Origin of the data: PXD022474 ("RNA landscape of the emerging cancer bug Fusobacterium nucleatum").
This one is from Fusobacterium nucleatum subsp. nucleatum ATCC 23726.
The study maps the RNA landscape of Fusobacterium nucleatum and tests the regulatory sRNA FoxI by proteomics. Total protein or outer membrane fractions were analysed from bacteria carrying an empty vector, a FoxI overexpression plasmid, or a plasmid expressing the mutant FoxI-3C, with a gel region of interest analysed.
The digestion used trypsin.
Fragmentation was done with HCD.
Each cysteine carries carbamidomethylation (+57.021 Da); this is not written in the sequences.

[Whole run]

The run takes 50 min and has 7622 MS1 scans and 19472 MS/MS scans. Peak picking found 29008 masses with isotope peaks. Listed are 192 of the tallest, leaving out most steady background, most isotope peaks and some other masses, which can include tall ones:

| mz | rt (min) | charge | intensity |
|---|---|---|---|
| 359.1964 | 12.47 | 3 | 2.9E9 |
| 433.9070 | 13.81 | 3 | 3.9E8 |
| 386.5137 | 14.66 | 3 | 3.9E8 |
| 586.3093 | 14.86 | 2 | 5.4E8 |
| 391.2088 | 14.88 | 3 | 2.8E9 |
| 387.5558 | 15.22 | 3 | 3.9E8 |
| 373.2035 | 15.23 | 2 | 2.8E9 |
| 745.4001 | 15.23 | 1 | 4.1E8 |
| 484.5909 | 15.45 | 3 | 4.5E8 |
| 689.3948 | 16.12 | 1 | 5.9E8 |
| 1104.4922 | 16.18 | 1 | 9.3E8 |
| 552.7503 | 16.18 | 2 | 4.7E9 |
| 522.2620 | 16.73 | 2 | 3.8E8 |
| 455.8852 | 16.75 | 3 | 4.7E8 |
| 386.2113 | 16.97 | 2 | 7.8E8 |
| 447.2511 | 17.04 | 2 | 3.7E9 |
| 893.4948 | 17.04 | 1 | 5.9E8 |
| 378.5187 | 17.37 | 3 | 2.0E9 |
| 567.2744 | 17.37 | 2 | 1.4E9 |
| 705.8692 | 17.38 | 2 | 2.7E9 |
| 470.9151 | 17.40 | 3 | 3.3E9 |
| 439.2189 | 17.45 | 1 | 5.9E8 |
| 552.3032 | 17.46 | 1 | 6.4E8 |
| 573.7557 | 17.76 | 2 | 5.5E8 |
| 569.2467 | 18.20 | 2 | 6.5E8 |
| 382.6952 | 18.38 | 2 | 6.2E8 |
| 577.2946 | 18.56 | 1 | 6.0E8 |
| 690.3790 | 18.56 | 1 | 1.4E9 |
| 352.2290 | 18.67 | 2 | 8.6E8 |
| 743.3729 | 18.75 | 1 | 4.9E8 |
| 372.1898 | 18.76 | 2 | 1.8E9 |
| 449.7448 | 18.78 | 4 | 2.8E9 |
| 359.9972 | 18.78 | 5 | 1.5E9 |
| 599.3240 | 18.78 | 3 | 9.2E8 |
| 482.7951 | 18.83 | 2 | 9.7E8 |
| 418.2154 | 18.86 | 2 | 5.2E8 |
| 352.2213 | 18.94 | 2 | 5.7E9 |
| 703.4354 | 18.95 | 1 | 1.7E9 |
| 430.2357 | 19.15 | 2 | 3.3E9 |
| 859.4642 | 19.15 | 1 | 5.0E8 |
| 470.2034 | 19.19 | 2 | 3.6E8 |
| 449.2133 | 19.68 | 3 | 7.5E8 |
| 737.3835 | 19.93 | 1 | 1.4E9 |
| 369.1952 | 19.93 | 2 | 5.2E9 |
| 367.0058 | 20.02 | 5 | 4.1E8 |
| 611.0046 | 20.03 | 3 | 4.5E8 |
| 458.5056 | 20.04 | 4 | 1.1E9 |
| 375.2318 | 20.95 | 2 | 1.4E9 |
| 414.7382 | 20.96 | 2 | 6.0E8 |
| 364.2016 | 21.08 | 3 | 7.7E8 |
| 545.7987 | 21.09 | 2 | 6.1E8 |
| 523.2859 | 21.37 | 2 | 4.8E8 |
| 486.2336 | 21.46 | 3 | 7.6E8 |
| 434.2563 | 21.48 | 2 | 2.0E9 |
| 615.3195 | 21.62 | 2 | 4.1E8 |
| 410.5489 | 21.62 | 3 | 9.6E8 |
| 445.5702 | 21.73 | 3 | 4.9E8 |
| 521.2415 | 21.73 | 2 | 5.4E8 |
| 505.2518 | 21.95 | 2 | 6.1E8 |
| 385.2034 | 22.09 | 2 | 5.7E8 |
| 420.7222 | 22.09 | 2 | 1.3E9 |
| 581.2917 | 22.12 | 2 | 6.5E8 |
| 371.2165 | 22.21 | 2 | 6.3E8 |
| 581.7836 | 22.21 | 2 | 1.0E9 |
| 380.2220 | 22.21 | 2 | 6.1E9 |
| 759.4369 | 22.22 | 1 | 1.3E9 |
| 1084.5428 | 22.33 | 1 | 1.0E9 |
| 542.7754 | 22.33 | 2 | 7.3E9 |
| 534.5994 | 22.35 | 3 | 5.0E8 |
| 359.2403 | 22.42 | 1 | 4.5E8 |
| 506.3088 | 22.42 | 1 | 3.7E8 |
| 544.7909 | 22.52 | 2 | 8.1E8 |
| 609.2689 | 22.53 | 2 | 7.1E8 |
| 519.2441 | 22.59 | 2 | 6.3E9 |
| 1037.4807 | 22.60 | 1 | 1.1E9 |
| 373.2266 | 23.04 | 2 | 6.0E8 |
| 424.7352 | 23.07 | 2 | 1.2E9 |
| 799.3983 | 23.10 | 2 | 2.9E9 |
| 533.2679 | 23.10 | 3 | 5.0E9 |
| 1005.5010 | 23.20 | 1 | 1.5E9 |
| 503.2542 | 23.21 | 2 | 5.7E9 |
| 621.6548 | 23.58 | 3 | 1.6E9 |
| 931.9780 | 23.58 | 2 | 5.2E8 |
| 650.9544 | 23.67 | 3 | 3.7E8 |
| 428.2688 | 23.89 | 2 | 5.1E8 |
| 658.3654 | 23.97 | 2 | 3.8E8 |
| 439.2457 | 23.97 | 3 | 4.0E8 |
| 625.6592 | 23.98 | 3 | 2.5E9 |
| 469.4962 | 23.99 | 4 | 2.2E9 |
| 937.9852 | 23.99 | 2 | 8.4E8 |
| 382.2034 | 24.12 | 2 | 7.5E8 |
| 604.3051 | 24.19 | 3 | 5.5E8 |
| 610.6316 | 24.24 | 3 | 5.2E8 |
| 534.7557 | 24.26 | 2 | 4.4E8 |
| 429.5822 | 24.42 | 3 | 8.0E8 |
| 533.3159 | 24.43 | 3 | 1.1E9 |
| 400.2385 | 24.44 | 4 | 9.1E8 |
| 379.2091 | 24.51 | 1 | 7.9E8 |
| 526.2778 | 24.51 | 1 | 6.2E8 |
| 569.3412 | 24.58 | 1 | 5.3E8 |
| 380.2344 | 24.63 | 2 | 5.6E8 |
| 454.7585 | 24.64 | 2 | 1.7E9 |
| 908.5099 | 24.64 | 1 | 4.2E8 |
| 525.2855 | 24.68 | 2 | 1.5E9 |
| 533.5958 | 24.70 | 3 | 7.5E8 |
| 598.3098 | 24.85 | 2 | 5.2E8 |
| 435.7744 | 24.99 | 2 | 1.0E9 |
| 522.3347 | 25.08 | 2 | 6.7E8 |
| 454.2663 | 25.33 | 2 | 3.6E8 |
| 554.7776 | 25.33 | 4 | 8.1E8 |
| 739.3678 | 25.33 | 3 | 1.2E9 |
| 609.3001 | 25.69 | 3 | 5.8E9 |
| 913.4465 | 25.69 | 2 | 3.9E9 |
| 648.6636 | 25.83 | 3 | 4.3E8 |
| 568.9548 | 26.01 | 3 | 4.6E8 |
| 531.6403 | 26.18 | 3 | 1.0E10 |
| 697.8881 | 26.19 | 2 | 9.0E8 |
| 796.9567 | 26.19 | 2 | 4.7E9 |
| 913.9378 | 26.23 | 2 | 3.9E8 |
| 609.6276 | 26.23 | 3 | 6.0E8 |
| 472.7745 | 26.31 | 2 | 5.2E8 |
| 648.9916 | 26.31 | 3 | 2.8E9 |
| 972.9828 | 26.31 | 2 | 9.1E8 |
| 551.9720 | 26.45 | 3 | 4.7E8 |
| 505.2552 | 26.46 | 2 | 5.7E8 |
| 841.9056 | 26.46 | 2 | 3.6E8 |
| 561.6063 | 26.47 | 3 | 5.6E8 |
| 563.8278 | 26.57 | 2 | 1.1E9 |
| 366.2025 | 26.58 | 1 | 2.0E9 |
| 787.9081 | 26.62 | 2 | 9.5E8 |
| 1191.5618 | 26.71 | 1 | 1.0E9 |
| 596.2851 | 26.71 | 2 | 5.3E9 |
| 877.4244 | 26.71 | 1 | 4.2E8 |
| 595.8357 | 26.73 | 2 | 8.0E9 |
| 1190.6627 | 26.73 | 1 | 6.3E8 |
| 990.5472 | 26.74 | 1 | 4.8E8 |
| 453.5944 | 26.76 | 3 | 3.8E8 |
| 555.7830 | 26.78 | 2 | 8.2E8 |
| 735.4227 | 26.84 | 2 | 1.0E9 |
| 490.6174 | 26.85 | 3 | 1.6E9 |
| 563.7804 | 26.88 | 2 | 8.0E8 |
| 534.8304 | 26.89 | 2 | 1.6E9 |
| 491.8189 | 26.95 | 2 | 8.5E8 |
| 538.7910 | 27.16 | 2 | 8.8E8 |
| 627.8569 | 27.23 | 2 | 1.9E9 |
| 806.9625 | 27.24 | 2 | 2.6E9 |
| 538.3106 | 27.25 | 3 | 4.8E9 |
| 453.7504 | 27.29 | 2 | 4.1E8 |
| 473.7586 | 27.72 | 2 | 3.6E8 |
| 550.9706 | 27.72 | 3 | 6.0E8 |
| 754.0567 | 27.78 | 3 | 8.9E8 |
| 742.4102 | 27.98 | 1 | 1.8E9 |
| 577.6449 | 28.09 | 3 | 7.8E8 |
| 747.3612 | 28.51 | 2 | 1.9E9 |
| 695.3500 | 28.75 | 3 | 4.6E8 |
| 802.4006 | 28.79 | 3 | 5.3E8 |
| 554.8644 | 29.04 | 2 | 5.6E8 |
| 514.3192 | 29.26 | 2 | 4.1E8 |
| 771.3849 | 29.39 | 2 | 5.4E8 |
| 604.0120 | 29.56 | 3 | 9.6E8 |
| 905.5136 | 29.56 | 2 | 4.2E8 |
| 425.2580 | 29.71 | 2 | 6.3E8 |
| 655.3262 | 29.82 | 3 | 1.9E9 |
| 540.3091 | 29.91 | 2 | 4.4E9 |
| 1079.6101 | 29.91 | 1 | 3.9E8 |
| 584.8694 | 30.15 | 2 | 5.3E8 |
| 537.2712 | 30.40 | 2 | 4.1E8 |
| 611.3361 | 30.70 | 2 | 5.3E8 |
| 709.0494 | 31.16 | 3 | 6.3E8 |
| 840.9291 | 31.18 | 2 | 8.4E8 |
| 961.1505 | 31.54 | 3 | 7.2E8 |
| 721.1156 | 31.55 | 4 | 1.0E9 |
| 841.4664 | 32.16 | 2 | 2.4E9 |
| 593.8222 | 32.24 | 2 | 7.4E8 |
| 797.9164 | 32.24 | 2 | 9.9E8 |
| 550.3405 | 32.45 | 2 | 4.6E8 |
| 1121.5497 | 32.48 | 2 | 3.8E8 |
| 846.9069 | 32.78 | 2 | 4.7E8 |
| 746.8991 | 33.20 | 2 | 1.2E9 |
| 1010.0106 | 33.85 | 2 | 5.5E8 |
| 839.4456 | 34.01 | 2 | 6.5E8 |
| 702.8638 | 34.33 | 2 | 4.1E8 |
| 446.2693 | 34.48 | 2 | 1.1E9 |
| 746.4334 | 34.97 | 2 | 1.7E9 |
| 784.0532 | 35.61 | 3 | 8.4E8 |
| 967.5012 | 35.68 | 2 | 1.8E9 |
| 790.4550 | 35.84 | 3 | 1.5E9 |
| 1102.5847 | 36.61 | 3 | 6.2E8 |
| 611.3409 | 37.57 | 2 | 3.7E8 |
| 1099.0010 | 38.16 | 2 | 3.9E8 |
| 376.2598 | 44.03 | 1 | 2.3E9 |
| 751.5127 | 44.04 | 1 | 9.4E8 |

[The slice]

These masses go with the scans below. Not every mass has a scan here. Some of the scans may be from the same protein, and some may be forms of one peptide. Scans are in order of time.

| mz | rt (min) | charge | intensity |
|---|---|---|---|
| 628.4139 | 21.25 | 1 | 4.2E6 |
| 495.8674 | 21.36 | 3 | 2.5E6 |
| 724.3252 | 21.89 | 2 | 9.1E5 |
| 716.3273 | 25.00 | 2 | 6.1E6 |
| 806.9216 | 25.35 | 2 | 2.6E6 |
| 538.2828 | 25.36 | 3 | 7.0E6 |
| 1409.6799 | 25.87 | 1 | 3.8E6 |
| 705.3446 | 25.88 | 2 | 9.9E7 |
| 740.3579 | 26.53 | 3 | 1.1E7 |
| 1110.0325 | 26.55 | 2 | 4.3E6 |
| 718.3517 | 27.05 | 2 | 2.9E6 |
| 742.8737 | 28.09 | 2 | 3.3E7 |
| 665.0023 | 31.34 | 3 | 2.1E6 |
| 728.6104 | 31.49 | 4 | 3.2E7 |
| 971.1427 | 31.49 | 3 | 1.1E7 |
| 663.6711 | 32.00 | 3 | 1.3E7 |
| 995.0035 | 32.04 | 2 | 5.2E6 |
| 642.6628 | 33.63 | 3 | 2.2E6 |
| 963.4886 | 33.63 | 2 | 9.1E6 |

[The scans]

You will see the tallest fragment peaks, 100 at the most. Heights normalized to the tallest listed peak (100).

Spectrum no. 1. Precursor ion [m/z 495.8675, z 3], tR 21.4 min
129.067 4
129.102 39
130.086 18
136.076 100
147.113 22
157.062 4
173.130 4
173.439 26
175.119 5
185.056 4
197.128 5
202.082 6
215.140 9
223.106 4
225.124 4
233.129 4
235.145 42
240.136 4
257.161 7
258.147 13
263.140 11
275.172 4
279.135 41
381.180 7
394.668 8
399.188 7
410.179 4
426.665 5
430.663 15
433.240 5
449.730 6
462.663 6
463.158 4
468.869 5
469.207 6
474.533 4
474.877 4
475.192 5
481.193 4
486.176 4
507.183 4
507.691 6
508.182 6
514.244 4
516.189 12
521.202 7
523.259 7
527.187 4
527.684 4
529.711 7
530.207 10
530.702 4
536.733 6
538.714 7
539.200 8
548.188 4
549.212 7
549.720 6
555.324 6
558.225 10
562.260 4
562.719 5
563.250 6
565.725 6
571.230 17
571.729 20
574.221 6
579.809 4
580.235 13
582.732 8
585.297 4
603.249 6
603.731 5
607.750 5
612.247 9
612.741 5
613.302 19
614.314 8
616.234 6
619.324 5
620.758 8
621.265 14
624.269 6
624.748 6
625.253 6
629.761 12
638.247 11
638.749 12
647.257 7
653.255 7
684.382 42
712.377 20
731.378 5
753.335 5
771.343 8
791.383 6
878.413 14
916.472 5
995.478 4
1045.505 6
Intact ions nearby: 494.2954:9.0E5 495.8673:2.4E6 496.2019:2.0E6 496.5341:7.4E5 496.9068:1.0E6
Match: YVM[Oxidation]PYTDETGQK plus a calcium ion in place of two protons (+37.947 Da), site not determined [90%]
Protein: SH3b domain-containing protein (HMPREF0397_0745, D5RC10)
Identified fragments: 147.113: y1, 275.172: y2, 433.240: y4, 538.714: y9(2+), 263.140: b2, 410.179: b3, 771.343: b6, 129.102: y1-H2O, 130.086: y1-NH3, 257.161: y2-H2O, 258.147: y2-NH3, 529.711: y9-H2O(2+), 530.207: y9-NH3(2+), 653.255: y11-NH3(2+), 753.335: b6-H2O, 235.145: a2, 474.533: prec-CH4SO(3+), 136.076: imm Y

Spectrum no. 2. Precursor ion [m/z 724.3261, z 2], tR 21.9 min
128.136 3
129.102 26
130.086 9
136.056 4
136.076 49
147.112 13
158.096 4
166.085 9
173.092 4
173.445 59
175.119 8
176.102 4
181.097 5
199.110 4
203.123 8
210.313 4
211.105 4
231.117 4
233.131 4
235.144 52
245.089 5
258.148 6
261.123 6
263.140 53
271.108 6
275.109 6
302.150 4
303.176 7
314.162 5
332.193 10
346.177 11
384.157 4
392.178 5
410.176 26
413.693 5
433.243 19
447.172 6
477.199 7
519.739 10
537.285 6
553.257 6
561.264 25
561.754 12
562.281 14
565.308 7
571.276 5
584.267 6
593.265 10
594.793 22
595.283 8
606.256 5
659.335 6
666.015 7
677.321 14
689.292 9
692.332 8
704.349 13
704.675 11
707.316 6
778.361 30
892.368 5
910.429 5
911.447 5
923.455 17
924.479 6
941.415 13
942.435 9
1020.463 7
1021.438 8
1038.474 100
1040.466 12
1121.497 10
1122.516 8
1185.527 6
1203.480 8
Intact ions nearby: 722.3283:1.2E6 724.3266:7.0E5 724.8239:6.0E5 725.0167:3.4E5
Compared with scan 1, this peptide measures about 37.94 Da lighter. The peaks in common include scan 1's b2, b3, y1 and y4. Moved by the same mass, divided by the ion's charge: that scan's y9(2+) to 519.739.
Match: YVM[Oxidation]PYTDETGQK [99%]
Protein: SH3b domain-containing protein (HMPREF0397_0745, D5RC10)
Identified fragments: 147.112: y1, 332.193: y3, 433.243: y4, 562.281: y5, 677.321: y6, 778.361: y7, 941.415: y8, 1038.474: y9, 519.739: y9(2+), 1185.527: y10, 593.265: y10(2+), 263.140: b2, 410.176: b3, 129.102: y1-H2O, 130.086: y1-NH3, 258.148: y2-NH3, 1020.463: y9-H2O, 1021.438: y9-NH3, 561.264: y10-CH4SO(2+), 346.177: b3-CH4SO, 235.144: a2, 233.131: int(PY-CO), 261.123: int(PY), 447.172: int(TDET), 477.199: int(PYTD), 136.076: imm Y

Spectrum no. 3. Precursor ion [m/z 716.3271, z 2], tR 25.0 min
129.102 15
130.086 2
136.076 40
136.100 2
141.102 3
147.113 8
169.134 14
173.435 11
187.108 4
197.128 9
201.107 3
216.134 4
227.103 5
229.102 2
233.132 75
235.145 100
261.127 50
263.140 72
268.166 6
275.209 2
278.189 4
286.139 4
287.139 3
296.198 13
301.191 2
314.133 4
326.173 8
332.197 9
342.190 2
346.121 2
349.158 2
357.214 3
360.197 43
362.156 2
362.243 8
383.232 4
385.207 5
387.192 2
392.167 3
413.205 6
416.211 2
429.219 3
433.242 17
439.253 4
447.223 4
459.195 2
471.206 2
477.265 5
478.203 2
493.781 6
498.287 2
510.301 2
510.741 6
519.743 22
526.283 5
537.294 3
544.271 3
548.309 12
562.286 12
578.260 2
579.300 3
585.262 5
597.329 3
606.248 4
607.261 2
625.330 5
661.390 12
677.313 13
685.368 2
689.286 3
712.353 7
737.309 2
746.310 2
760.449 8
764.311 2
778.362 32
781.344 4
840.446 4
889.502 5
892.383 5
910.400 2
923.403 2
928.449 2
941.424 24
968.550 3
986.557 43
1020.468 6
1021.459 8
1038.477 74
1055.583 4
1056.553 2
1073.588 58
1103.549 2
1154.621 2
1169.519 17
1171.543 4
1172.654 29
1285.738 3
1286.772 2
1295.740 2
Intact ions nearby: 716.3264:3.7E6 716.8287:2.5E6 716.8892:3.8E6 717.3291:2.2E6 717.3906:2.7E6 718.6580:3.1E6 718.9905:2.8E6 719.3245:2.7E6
Compared with scan 2, the neutral mass is about 16.00 Da lighter. The peaks in common include that scan's y3, y4, y5, y6, y7, y8, y9 and y9(2+). Moved by the same mass, divided by the ion's charge: that scan's y10 to 1169.519, y10(2+) to 585.262.
Match: YVMPYTDETGQK [99%]
Protein: SH3b domain-containing protein (HMPREF0397_0745, D5RC10)
Identified fragments: 147.113: y1, 332.197: y3, 433.242: y4, 562.286: y5, 677.313: y6, 778.362: y7, 941.424: y8, 1038.477: y9, 519.743: y9(2+), 1169.519: y10, 585.262: y10(2+), 263.140: b2, 129.102: y1-H2O, 130.086: y1-NH3, 416.211: y4-NH3, 544.271: y5-H2O, 1020.468: y9-H2O, 1021.459: y9-NH3, 510.741: y9-H2O(2+), 235.145: a2, 201.107: int(MP-CO), 229.102: int(MP), 287.139: int(TGQ), 392.167: int(MPY), 136.076: imm Y
Apparently also in the isolation window: M[Oxidation]LVSPEVLADSKK (2+, m/z 716.89): 261.127: b2, 275.209: y2, 360.197: b3, 362.243: y3, 477.265: y4, 548.309: y5, 661.390: y6, 889.502: y8, 986.557: y9, 1073.588: y10, 1172.654: y11, 1285.738: y12

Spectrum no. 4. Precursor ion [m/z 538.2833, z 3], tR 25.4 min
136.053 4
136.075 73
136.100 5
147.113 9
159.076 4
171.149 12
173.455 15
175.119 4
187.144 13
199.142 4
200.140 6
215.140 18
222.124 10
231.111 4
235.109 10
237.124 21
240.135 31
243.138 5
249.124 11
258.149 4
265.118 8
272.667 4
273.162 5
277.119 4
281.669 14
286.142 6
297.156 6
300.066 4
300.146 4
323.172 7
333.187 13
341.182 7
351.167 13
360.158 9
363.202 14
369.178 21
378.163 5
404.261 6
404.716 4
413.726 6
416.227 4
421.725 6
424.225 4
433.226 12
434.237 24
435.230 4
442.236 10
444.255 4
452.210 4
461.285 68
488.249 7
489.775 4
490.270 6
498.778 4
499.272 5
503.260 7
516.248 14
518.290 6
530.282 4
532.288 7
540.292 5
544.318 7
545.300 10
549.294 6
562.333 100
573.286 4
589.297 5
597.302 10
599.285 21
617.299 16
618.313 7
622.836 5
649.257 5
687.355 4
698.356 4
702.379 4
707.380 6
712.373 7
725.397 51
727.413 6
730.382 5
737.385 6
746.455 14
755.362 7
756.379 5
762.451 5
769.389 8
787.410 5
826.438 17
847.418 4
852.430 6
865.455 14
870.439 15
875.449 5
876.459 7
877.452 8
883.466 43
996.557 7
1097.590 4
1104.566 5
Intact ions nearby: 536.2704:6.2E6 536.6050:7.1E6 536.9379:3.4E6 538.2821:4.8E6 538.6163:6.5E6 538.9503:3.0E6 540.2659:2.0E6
Match: [Gln->pyro-Glu]-QKEFTLGTYTGTRK [99%]
Protein: SH3b domain-containing protein (HMPREF0397_0745, D5RC10)
Identified fragments: 147.113: y1, 404.261: y3, 461.285: y4, 562.333: y5, 281.669: y5(2+), 725.397: y6, 363.202: y6(2+), 826.438: y7, 413.726: y7(2+), 883.466: y8, 442.236: y8(2+), 996.557: y9, 498.778: y9(2+), 1097.590: y10, 622.836: y11(2+), 687.355: y12(2+), 240.135: b2, 369.178: b3, 516.248: b4, 617.299: b5, 730.382: b6, 787.410: b7, 444.255: y4-NH3, 544.318: y5-H2O, 545.300: y5-NH3, 272.667: y5-H2O(2+), 707.380: y6-H2O, 404.716: y7-H2O(2+), 865.455: y8-H2O, 433.226: y8-H2O(2+), 489.775: y9-H2O(2+), 490.270: y9-NH3(2+), 540.292: y10-H2O(2+), 222.124: b2-H2O, 351.167: b3-H2O, 599.285: b5-H2O, 300.146: b5-H2O(2+), 712.373: b6-H2O, 769.389: b7-H2O, 870.439: b8-H2O, 341.182: a3, 488.249: a4, 589.297: a5, 702.379: a6, 159.076: int(GT), 187.144: int(TL-CO), 215.140: int(TL), 231.111: int(FT-H2O), 237.124: int(TY-CO), 249.124: int(FT), 265.118: int(TY), 277.119: int(EF), 416.227: int(TGTR), 136.075: imm Y

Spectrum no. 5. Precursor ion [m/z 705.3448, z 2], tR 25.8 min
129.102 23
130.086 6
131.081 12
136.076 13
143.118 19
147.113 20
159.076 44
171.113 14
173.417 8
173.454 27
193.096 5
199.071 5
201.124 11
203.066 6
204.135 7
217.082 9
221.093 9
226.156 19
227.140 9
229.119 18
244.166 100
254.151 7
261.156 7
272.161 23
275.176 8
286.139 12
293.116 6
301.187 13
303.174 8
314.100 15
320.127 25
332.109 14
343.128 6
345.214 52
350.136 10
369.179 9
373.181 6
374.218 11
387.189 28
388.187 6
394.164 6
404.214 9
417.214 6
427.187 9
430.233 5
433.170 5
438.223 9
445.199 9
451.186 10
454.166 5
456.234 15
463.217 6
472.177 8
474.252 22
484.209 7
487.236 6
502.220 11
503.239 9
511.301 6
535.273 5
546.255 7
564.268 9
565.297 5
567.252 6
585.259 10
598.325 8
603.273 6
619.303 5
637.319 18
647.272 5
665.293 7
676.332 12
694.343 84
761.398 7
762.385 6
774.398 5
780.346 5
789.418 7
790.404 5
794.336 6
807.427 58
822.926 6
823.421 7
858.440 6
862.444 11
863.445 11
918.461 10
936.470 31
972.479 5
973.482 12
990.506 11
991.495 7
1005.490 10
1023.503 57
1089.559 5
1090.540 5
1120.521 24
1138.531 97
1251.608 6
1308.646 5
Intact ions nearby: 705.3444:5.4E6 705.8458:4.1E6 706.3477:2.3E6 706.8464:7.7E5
Match: TGIDSELGYETPK [99%]
Protein: SH3b domain-containing protein (HMPREF0397_0745, D5RC10)
Identified fragments: 147.113: y1, 244.166: y2, 345.214: y3, 474.252: y4, 637.319: y5, 694.343: y6, 807.427: y7, 404.214: y7(2+), 936.470: y8, 1023.503: y9, 1138.531: y10, 1251.608: y11, 1308.646: y12, 159.076: b2, 272.161: b3, 387.189: b4, 129.102: y1-H2O, 130.086: y1-NH3, 226.156: y2-H2O, 227.140: y2-NH3, 619.303: y5-H2O, 676.332: y6-H2O, 789.418: y7-H2O, 790.404: y7-NH3, 918.461: y8-H2O, 1005.490: y9-H2O, 1120.521: y10-H2O, 254.151: b3-H2O, 369.179: b4-H2O, 585.259: b6-H2O, 131.081: a2, 143.118: int(GI-CO), 171.113: int(GI), 193.096: int(GY-CO), 199.071: int(SE-H2O), 201.124: int(ID-CO), 203.066: int(DS), 217.082: int(SE), 221.093: int(GY), 229.119: int(ID), 286.139: int(GID), 293.116: int(YE), 314.100: int(DSE-H2O), 332.109: int(DSE), 350.136: int(GYE), 394.164: int(YET), 451.186: int(GYET), 463.217: int(ELGY), 136.076: imm Y

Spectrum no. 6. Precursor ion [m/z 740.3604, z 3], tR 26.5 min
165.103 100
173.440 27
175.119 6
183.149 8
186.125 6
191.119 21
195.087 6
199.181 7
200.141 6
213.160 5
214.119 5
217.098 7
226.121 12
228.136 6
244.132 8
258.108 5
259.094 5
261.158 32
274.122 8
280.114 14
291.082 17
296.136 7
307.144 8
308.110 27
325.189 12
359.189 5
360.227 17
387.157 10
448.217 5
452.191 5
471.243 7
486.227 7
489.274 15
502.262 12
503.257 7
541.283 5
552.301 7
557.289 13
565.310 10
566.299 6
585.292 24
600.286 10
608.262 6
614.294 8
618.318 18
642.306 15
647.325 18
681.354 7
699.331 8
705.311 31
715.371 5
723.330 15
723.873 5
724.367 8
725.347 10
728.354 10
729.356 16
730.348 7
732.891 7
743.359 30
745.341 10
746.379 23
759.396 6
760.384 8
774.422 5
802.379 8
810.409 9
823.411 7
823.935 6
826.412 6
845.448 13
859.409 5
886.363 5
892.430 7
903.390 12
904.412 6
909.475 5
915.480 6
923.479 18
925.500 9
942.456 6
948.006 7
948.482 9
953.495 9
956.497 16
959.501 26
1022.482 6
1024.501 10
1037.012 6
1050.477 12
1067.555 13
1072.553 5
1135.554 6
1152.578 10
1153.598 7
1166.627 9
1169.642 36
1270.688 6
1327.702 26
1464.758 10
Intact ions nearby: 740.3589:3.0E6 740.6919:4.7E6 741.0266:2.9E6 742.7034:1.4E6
Match: FCGGGYLHGTPINVQEEVNK [99%]
Protein: SH3b domain-containing protein (HMPREF0397_0745, D5RC10)
Identified fragments: 261.158: y2, 360.227: y3, 489.274: y4, 618.318: y5, 746.379: y6, 845.448: y7, 959.501: y8, 1169.642: y10, 1270.688: y11, 1327.702: y12, 1464.758: y13, 732.891: y13(2+), 956.497: y18(2+), 308.110: b2, 1050.477: b10, 244.132: y2-NH3, 728.354: y6-H2O, 729.356: y6-NH3, 942.456: y8-NH3, 471.243: y8-H2O(2+), 723.873: y13-H2O(2+), 724.367: y13-NH3(2+), 280.114: a2, 325.189: int(PIN), 387.157: int(QEE), 486.227: int(VQEE)

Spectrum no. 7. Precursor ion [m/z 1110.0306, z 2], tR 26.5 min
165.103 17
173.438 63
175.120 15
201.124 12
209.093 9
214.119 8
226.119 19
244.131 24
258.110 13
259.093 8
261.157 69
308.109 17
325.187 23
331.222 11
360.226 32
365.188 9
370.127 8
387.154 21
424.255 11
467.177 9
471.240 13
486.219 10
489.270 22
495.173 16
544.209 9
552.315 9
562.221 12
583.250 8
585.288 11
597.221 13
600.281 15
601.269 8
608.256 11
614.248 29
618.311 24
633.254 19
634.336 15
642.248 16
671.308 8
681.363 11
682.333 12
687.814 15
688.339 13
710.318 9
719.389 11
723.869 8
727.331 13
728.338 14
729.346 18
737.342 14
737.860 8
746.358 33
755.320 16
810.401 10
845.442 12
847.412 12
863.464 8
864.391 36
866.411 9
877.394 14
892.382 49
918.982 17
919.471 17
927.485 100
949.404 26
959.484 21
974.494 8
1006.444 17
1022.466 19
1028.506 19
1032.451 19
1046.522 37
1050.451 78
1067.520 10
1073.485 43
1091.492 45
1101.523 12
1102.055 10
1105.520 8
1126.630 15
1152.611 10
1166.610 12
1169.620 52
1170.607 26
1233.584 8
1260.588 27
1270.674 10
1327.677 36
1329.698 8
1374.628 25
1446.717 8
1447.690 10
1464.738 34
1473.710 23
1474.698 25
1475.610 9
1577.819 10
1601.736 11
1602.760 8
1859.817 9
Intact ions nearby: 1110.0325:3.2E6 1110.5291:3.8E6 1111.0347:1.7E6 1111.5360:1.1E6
Same neutral mass as scan 6, at another charge and at about the same time. The peaks in common include that scan's y4, y5, y7, y8, y10, y11, y12 and y13.
Match: FCGGGYLHGTPINVQEEVNK [99%]
Protein: SH3b domain-containing protein (HMPREF0397_0745, D5RC10)
Identified fragments: 261.157: y2, 360.226: y3, 489.270: y4, 618.311: y5, 746.358: y6, 845.442: y7, 959.484: y8, 1169.620: y10, 1270.674: y11, 1327.677: y12, 1464.738: y13, 1577.819: y14, 308.109: b2, 755.320: b7, 892.382: b8, 949.404: b9, 1050.451: b10, 1260.588: b12, 1374.628: b13, 687.814: b13(2+), 1473.710: b14, 737.342: b14(2+), 1601.736: b15, 1859.817: b17, 244.131: y2-NH3, 729.346: y6-NH3, 1152.611: y10-NH3, 1446.717: y13-H2O, 723.869: y13-H2O(2+), 918.982: y17-H2O(2+), 919.471: y17-NH3(2+), 1032.451: b10-H2O, 728.338: b14-H2O(2+), 864.391: a8, 1101.523: prec-NH3(2+), 214.119: int(NV), 258.110: int(QE), 259.093: int(EE), 325.187: int(PIN), 387.154: int(QEE), 424.255: int(PINV), 471.240: int(GYLH), 486.219: int(VQEE), 552.315: int(PINVQ), 681.363: int(PINVQE)

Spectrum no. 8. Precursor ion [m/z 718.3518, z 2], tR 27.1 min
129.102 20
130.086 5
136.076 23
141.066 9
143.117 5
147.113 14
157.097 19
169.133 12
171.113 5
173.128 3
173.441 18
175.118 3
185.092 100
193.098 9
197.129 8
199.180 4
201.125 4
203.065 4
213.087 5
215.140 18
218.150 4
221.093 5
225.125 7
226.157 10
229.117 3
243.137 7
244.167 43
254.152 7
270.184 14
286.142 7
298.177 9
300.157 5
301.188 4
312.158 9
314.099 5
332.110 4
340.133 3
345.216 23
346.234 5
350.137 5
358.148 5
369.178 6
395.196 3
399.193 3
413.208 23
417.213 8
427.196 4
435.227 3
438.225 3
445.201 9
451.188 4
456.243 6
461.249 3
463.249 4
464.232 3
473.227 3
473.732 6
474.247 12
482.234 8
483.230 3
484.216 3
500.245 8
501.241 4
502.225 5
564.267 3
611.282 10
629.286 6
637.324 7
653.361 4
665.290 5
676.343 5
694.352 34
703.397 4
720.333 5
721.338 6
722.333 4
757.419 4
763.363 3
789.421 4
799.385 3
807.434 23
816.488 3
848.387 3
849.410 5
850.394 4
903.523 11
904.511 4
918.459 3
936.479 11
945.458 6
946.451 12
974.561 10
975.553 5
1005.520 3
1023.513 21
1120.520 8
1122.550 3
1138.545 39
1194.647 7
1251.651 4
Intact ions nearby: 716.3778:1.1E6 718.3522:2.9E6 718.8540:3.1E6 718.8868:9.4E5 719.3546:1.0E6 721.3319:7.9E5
Compared with scan 5, this peptide measures about 26.01 Da heavier. Recurring here: scan 5's y3, y4, y5, y6, y7, y8, y9 and y10. Shifted by that mass: scan 5's b2 to 185.092, b3 to 298.177, b4 to 413.208.
Match: [Delta:H(2)C(2)]-TGIDSELGYETPK [90%]
Protein: SH3b domain-containing protein (HMPREF0397_0745, D5RC10)
Identified fragments: 147.113: y1, 244.167: y2, 345.216: y3, 474.247: y4, 637.324: y5, 694.352: y6, 807.434: y7, 936.479: y8, 1023.513: y9, 1138.545: y10, 185.092: b2, 298.177: b3, 413.208: b4, 500.245: b5, 629.286: b6, 799.385: b8, 129.102: y1-H2O, 130.086: y1-NH3, 226.157: y2-H2O, 456.243: y4-H2O, 676.343: y6-H2O, 789.421: y7-H2O, 918.459: y8-H2O, 1120.520: y10-H2O, 395.196: b4-H2O, 482.234: b5-H2O, 611.282: b6-H2O, 157.097: a2, 270.184: a3, 143.117: int(GI-CO), 171.113: int(GI), 193.098: int(GY-CO), 215.140: int(EL-CO), 221.093: int(GY), 225.125: int(EL-H2O), 243.137: int(EL), 286.142: int(GID), 300.157: int(ELG), 314.099: int(DSE-H2O), 332.110: int(DSE), 350.137: int(GYE), 451.188: int(GYET), 136.076: imm Y

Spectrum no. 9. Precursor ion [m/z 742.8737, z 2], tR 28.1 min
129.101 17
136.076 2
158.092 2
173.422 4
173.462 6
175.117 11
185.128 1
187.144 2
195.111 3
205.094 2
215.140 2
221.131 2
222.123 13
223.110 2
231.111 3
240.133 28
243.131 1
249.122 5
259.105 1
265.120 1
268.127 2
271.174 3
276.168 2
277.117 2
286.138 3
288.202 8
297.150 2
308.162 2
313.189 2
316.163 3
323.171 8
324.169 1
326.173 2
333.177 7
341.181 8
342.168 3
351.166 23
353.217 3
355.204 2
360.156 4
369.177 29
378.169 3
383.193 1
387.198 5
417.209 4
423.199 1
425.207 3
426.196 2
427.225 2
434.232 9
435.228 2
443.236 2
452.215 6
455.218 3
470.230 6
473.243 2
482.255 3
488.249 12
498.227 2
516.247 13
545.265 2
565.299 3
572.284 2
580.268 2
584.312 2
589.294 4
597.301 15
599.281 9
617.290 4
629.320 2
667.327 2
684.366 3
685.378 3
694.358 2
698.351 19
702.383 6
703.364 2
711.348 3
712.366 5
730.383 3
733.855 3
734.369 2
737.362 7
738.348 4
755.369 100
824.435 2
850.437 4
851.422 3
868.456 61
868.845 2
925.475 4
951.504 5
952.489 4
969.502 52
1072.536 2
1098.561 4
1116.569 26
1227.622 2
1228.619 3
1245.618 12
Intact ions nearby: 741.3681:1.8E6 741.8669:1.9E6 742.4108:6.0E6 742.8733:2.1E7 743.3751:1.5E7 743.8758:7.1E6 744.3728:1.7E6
Compared with scan 4, the neutral mass is about 128.10 Da lighter. Shared peaks include that scan's b2, b3, b4, b5 and b6. Shifted by that mass: scan 4's y3 to 276.168 (y2 here), y5 to 434.232 (y4 here), y6 to 597.301 (y5 here), y7 to 698.351 (y6 here), y8 to 755.369 (y7 here).
Match: [Gln->pyro-Glu]-QKEFTLGTYTGTR [99%]
Protein: SH3b domain-containing protein (HMPREF0397_0745, D5RC10)
Identified fragments: 175.117: y1, 276.168: y2, 434.232: y4, 597.301: y5, 698.351: y6, 755.369: y7, 868.456: y8, 969.502: y9, 1116.569: y10, 1245.618: y11, 240.133: b2, 369.177: b3, 516.247: b4, 617.290: b5, 730.383: b6, 158.092: y1-NH3, 316.163: y3-NH3, 417.209: y4-NH3, 580.268: y5-NH3, 737.362: y7-H2O, 738.348: y7-NH3, 850.437: y8-H2O, 851.422: y8-NH3, 951.504: y9-H2O, 952.489: y9-NH3, 1098.561: y10-H2O, 1227.622: y11-H2O, 222.123: b2-H2O, 223.110: b2-NH3, 351.166: b3-H2O, 498.227: b4-H2O, 599.281: b5-H2O, 712.366: b6-H2O, 341.181: a3, 488.249: a4, 702.383: a6, 734.369: prec-NH3(2+), 187.144: int(TL-CO), 215.140: int(TL), 221.131: int(FT-CO), 231.111: int(FT-H2O), 249.122: int(FT), 265.120: int(TY), 277.117: int(EF), 360.156: int(EFT-H2O), 378.169: int(EFT), 435.228: int(LGTY), 136.076: imm Y, 1228.619: y11-H2O+i

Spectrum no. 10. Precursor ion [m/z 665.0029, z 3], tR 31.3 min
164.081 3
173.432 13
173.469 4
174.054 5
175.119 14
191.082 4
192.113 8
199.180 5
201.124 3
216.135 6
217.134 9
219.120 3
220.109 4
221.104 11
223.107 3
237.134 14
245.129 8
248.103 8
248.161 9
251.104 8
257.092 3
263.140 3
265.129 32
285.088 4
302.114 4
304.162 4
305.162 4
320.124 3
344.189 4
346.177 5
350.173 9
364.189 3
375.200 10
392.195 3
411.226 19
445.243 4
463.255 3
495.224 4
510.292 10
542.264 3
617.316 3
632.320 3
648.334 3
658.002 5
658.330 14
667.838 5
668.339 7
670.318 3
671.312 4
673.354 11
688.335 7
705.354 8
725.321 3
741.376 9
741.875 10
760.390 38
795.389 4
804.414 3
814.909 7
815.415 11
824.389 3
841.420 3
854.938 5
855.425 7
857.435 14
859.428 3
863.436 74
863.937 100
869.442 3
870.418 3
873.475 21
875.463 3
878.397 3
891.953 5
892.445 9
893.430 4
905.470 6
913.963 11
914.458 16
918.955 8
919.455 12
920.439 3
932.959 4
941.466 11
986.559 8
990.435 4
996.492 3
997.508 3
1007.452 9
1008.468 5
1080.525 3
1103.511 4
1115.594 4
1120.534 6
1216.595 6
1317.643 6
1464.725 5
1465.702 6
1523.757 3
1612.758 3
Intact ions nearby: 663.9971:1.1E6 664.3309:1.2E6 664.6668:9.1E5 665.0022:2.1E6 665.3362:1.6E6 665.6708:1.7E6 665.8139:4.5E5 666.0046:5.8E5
Match: SKQTNEW[Trp->Kynurenin]ELISYVYTK [90%]
Protein: SH3b domain-containing protein (HMPREF0397_0745, D5RC10)
Identified fragments: 248.161: y2, 411.226: y3, 510.292: y4, 673.354: y5, 760.390: y6, 873.475: y7, 986.559: y8, 1115.594: y9, 216.135: b2, 344.189: b3, 445.243: b4, 688.335: b6, 878.397: b7, 1007.452: b8, 1120.534: b9, 617.316: b10(2+), 542.264: b5-NH3, 670.318: b6-H2O, 671.312: b6-NH3, 990.435: b8-NH3, 495.224: b8-H2O(2+), 1103.511: b9-NH3, 1216.595: b10-NH3, 1465.702: b12-H2O, 346.177: int(ISY-H2O), 350.173: int(SYV), 364.189: int(ISY), 463.255: int(ISYV)

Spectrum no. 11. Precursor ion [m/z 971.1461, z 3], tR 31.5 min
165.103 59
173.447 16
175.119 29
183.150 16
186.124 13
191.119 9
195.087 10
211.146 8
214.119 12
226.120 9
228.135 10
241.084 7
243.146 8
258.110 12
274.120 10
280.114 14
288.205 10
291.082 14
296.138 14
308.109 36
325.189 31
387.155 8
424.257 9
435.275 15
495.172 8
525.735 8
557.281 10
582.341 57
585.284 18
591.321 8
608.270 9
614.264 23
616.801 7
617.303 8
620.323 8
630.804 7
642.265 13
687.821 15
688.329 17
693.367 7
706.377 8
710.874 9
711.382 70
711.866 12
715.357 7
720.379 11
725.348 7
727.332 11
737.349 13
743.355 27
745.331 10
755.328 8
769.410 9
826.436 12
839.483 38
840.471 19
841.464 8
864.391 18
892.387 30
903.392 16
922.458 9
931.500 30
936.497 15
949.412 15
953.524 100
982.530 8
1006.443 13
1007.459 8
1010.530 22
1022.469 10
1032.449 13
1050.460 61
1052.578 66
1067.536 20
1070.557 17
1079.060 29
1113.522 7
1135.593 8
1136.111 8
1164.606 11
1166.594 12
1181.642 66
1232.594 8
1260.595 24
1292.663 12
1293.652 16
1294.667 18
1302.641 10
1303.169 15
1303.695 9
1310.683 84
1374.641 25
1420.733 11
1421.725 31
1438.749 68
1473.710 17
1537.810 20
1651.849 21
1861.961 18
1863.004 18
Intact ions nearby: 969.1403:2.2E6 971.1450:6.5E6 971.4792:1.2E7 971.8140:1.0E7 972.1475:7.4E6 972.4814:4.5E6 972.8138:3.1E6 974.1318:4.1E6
Compared with scan 6, this peptide measures about 692.36 Da heavier. Recurring here: that scan's b2 and b10. Shifted by that mass: that scan's y2 to 953.524 (y7 here), y3 to 1052.578 (y8 here), y4 to 1181.642 (y9 here), y5 to 1310.683 (y10 here), y6 to 1438.749 (y11 here).
Match: FCGGGYLHGTPINVQEEVNKEFFLR [99%]
Protein: SH3b domain-containing protein (HMPREF0397_0745, D5RC10)
Identified fragments: 175.119: y1, 288.205: y2, 435.275: y3, 582.341: y4, 711.382: y5, 839.483: y6, 953.524: y7, 1052.578: y8, 1181.642: y9, 591.321: y9(2+), 1310.683: y10, 1438.749: y11, 1537.810: y12, 769.410: y12(2+), 1651.849: y13, 826.436: y13(2+), 1861.961: y15, 931.500: y15(2+), 1010.530: y17(2+), 1079.060: y18(2+), 1135.593: y19(2+), 1302.641: y23(2+), 308.109: b2, 755.328: b7, 892.387: b8, 949.412: b9, 1050.460: b10, 525.735: b10(2+), 1260.595: b12, 630.804: b12(2+), 1374.641: b13, 687.821: b13(2+), 1473.710: b14, 737.349: b14(2+), 693.367: y5-H2O, 936.497: y7-NH3, 1164.606: y9-NH3, 1292.663: y10-H2O, 1293.652: y10-NH3, 1420.733: y11-H2O, 1421.725: y11-NH3, 710.874: y11-H2O(2+), 1070.557: y18-NH3(2+), 1032.449: b10-H2O, 280.114: a2, 727.332: a7, 864.391: a8, 1232.594: a12, 183.150: int(PI-CO), 186.124: int(NV-CO), 195.087: int(HG), 211.146: int(PI), 214.119: int(NV), 228.135: int(IN), 243.146: int(NK), 258.110: int(QE), 296.138: int(HGT), 325.189: int(PIN), 387.155: int(QEE), 424.257: int(PINV), 688.329: b13(2+)+i

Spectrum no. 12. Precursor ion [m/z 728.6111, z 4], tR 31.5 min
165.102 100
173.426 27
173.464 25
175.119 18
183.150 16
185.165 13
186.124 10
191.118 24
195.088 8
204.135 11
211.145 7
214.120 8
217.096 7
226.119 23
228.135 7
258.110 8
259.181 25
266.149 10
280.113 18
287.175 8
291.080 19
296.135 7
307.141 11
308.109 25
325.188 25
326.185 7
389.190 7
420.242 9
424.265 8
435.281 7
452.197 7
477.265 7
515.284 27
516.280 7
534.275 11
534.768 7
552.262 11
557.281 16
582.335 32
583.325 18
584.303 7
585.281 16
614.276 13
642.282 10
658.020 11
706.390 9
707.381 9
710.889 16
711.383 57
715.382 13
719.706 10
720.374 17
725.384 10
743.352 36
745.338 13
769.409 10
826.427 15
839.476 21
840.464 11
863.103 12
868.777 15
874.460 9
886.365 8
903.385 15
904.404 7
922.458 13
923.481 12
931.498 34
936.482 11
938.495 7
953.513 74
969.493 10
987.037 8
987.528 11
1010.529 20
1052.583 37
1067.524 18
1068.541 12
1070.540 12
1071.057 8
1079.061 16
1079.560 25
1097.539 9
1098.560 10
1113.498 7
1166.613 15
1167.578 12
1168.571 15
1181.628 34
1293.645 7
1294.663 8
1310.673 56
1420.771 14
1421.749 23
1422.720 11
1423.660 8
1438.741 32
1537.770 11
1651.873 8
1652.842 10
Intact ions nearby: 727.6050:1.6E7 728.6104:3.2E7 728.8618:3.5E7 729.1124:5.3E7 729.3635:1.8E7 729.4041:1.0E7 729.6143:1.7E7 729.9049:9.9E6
The same neutral mass as scan 11, in a different charge state and at about the same time. Recurring here: that scan's y9, y10, y11, y12(2+), y13(2+), y15(2+), y17(2+) and y18(2+).
Match: FCGGGYLHGTPINVQEEVNKEFFLR [99%]
Protein: SH3b domain-containing protein (HMPREF0397_0745, D5RC10)
Identified fragments: 175.119: y1, 582.335: y4, 711.383: y5, 839.476: y6, 420.242: y6(2+), 953.513: y7, 477.265: y7(2+), 1052.583: y8, 1181.628: y9, 1310.673: y10, 1438.741: y11, 769.409: y12(2+), 826.427: y13(2+), 931.498: y15(2+), 1010.529: y17(2+), 1079.061: y18(2+), 719.706: y18(3+), 868.777: y23(3+), 308.109: b2, 936.482: y7-NH3, 1293.645: y10-NH3, 874.460: y14-NH3(2+), 1070.540: y18-NH3(2+), 280.113: a2, 296.135: int(HGT), 325.188: int(PIN), 1079.560: y18(2+)+i

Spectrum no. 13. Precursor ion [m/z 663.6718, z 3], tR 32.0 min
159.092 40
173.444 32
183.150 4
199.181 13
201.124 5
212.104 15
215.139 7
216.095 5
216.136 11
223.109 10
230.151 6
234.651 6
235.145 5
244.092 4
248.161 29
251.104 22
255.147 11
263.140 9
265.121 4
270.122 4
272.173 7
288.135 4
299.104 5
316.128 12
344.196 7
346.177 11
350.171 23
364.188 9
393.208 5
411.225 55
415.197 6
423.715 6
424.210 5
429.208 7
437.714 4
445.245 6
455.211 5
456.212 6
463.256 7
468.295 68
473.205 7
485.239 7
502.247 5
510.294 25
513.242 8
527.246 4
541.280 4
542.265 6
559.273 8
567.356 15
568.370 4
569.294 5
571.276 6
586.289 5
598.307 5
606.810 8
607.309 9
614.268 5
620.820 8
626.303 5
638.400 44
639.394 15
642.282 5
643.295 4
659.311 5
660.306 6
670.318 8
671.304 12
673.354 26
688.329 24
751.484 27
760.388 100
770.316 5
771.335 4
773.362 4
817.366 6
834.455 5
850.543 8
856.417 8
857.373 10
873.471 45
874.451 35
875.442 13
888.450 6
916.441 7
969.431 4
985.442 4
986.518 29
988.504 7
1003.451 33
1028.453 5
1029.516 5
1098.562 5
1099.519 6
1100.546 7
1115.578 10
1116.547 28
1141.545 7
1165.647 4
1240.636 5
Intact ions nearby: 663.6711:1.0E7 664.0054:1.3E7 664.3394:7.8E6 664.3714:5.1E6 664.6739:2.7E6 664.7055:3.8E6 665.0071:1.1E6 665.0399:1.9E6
Compared with scan 10, this peptide measures about 3.99 Da lighter. Shared peaks include scan 10's b6, y2, y3, y4, y5, y6, y7 and y9. Shifted by that mass: that scan's b8 to 1003.451, b9 to 1116.547.
Match: SKQTNEWELISYVYTK [99%]
Protein: SH3b domain-containing protein (HMPREF0397_0745, D5RC10)
Identified fragments: 248.161: y2, 411.225: y3, 510.294: y4, 673.354: y5, 760.388: y6, 873.471: y7, 1115.578: y9, 216.136: b2, 344.196: b3, 445.245: b4, 559.273: b5, 688.329: b6, 437.714: b7(2+), 1003.451: b8, 1116.547: b9, 230.151: y2-H2O, 393.208: y3-H2O, 1098.562: y9-NH3, 541.280: b5-H2O, 542.265: b5-NH3, 670.318: b6-H2O, 671.304: b6-NH3, 857.373: b7-NH3, 985.442: b8-H2O, 1099.519: b9-NH3, 606.810: b10-NH3(2+), 201.124: int(IS), 223.109: int(SY-CO), 235.145: int(YV-CO), 244.092: int(NE), 251.104: int(SY), 263.140: int(YV), 265.121: int(YT), 288.135: int(EW-CO), 316.128: int(EW), 346.177: int(ISY-H2O), 350.171: int(SYV), 364.188: int(ISY), 463.256: int(ISYV), 159.092: imm W, 607.309: b10-NH3(2+)+i

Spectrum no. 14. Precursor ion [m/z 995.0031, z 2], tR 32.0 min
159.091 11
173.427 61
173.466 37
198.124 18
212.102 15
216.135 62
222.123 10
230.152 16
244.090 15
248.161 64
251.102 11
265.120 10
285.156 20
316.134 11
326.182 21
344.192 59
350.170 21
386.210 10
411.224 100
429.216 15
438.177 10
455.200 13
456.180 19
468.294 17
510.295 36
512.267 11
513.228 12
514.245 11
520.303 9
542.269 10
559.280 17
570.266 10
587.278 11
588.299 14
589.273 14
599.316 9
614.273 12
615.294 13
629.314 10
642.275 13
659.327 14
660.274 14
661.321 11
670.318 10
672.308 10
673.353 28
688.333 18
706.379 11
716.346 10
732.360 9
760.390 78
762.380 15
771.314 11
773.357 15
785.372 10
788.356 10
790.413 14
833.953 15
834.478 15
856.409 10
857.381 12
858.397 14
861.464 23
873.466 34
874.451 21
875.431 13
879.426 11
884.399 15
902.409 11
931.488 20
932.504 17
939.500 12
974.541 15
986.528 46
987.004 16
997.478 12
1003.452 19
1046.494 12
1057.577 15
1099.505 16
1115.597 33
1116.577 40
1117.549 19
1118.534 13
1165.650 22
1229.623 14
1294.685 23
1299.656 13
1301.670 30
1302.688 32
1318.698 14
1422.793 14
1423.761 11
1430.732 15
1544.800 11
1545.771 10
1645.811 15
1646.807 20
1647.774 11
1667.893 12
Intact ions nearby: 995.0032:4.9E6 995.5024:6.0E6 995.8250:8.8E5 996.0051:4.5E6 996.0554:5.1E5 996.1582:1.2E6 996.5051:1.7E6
The same neutral mass as scan 13, in a different charge state and at about the same time. Shared peaks include scan 13's b8, y2, y3, y4, y5, y6, y7 and y9.
Match: SKQTNEWELISYVYTK [99%]
Protein: SH3b domain-containing protein (HMPREF0397_0745, D5RC10)
Identified fragments: 248.161: y2, 411.224: y3, 510.295: y4, 673.353: y5, 760.390: y6, 873.466: y7, 1115.597: y9, 1301.670: y10, 1430.732: y11, 1645.811: y13, 216.135: b2, 344.192: b3, 559.280: b5, 688.333: b6, 1003.452: b8, 1229.623: b10, 230.152: y2-H2O, 198.124: b2-H2O, 326.182: b3-H2O, 670.318: b6-H2O, 856.409: b7-H2O, 857.381: b7-NH3, 1099.505: b9-NH3, 350.170: int(SYV), 429.216: int(WEL), 159.091: imm W, 1646.807: y13+i

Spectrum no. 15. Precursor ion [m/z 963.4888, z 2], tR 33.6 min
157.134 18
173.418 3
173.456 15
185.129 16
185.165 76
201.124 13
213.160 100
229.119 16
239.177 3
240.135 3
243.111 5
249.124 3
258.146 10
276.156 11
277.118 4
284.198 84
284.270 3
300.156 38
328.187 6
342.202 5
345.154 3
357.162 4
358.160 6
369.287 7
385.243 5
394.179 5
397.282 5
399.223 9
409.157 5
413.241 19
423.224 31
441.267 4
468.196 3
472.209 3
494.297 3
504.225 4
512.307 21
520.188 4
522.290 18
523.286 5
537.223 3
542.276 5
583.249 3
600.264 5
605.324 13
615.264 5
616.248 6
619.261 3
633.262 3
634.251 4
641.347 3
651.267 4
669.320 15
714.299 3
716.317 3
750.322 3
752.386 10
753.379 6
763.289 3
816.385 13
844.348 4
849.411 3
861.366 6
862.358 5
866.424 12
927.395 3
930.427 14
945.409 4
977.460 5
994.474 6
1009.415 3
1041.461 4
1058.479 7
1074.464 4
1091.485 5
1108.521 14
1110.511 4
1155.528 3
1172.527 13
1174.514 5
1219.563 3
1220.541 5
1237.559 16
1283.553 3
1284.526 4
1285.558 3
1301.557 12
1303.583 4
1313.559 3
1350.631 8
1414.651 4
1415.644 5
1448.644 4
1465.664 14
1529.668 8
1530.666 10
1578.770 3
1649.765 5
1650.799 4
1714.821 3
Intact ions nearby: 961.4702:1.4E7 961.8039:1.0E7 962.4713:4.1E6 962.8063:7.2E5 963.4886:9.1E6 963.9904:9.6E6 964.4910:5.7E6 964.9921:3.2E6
Match: VIAIDIENQNFM[Oxidation]VFEK [99%]
Protein: SH3b domain-containing protein (HMPREF0397_0745, D5RC10)
Identified fragments: 276.156: y2, 423.224: y3, 522.290: y4, 669.320: y5, 816.385: y6, 930.427: y7, 1058.479: y8, 1172.527: y9, 1301.557: y10, 1414.651: y11, 1529.668: y12, 213.160: b2, 284.198: b3, 397.282: b4, 512.307: b5, 1650.799: b14, 258.146: y2-H2O, 605.324: y5-CH4SO, 752.386: y6-CH4SO, 1041.461: y8-NH3, 1155.528: y9-NH3, 1283.553: y10-H2O, 1284.526: y10-NH3, 1578.770: y13-CH4SO, 494.297: b5-H2O, 185.165: a2, 277.118: int(FE), 1415.644: y11+i, 1530.666: y12+i

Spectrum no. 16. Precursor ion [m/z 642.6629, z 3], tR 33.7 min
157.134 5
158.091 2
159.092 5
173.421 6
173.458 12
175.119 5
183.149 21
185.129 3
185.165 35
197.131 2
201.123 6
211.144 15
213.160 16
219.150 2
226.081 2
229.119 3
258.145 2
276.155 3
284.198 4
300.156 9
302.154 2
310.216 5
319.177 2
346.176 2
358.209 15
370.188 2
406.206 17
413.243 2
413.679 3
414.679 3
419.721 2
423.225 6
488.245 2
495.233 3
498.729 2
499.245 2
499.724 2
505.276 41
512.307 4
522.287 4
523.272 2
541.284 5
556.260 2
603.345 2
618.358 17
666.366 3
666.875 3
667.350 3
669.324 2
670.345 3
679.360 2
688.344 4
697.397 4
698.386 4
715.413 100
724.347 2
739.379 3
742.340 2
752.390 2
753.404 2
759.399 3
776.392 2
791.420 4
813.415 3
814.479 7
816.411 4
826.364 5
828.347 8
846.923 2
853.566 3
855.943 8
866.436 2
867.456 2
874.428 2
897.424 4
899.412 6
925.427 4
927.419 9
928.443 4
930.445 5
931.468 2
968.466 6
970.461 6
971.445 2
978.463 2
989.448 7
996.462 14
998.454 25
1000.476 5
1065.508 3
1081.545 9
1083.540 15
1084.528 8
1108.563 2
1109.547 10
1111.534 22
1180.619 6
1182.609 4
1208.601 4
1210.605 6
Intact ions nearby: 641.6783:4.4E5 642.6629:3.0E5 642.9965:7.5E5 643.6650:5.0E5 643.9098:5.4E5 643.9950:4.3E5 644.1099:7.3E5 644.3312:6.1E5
Same neutral mass as scan 15, at another charge and at about the same time. Recurring here: scan 15's b2, b3, b5, y2, y3, y4, y5 and y7.
Match: VIAIDIENQNFM[Oxidation]VFEK [99%]
Protein: SH3b domain-containing protein (HMPREF0397_0745, D5RC10)
Identified fragments: 276.155: y2, 423.225: y3, 522.287: y4, 669.324: y5, 930.445: y7, 213.160: b2, 284.198: b3, 512.307: b5, 258.145: y2-H2O, 866.436: y7-CH4SO, 185.165: a2

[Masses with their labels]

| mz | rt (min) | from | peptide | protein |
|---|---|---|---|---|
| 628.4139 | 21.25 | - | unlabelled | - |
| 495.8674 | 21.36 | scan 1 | YVM[Oxidation]PYTDETGQK + a calcium ion in place of two protons (+37.947 Da) (site open) | SH3b domain-containing protein (D5RC10) |
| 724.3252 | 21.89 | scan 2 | YVM[Oxidation]PYTDETGQK | SH3b domain-containing protein (D5RC10) |
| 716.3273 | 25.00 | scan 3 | YVMPYTDETGQK | SH3b domain-containing protein (D5RC10) |
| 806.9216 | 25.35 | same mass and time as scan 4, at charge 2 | [Gln->pyro-Glu]-QKEFTLGTYTGTRK | SH3b domain-containing protein (D5RC10) |
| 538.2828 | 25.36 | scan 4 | [Gln->pyro-Glu]-QKEFTLGTYTGTRK | SH3b domain-containing protein (D5RC10) |
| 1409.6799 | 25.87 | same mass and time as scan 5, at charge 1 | TGIDSELGYETPK | SH3b domain-containing protein (D5RC10) |
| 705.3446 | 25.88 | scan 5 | TGIDSELGYETPK | SH3b domain-containing protein (D5RC10) |
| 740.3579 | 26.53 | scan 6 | FCGGGYLHGTPINVQEEVNK | SH3b domain-containing protein (D5RC10) |
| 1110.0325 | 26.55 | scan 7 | FCGGGYLHGTPINVQEEVNK | SH3b domain-containing protein (D5RC10) |
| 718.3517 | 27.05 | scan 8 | [Delta:H(2)C(2)]-TGIDSELGYETPK | SH3b domain-containing protein (D5RC10) |
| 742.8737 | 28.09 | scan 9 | [Gln->pyro-Glu]-QKEFTLGTYTGTR | SH3b domain-containing protein (D5RC10) |
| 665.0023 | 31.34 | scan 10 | SKQTNEW[Trp->Kynurenin]ELISYVYTK | SH3b domain-containing protein (D5RC10) |
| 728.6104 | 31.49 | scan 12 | FCGGGYLHGTPINVQEEVNKEFFLR | SH3b domain-containing protein (D5RC10) |
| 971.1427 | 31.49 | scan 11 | FCGGGYLHGTPINVQEEVNKEFFLR | SH3b domain-containing protein (D5RC10) |
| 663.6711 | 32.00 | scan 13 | SKQTNEWELISYVYTK | SH3b domain-containing protein (D5RC10) |
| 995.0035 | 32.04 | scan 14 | SKQTNEWELISYVYTK | SH3b domain-containing protein (D5RC10) |
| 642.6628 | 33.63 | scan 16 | VIAIDIENQNFM[Oxidation]VFEK | SH3b domain-containing protein (D5RC10) |
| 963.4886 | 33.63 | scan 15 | VIAIDIENQNFM[Oxidation]VFEK | SH3b domain-containing protein (D5RC10) |

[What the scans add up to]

- Scans 1, 2, 3, 4, 5, 6, 7, 8, 9, 10, 11, 12, 13, 14, 15 and 16: 8 peptides of SH3b domain-containing protein (HMPREF0397_0745, D5RC10). These scans cover residues 249-293, 303-314 and 324-362 of its 400 residues.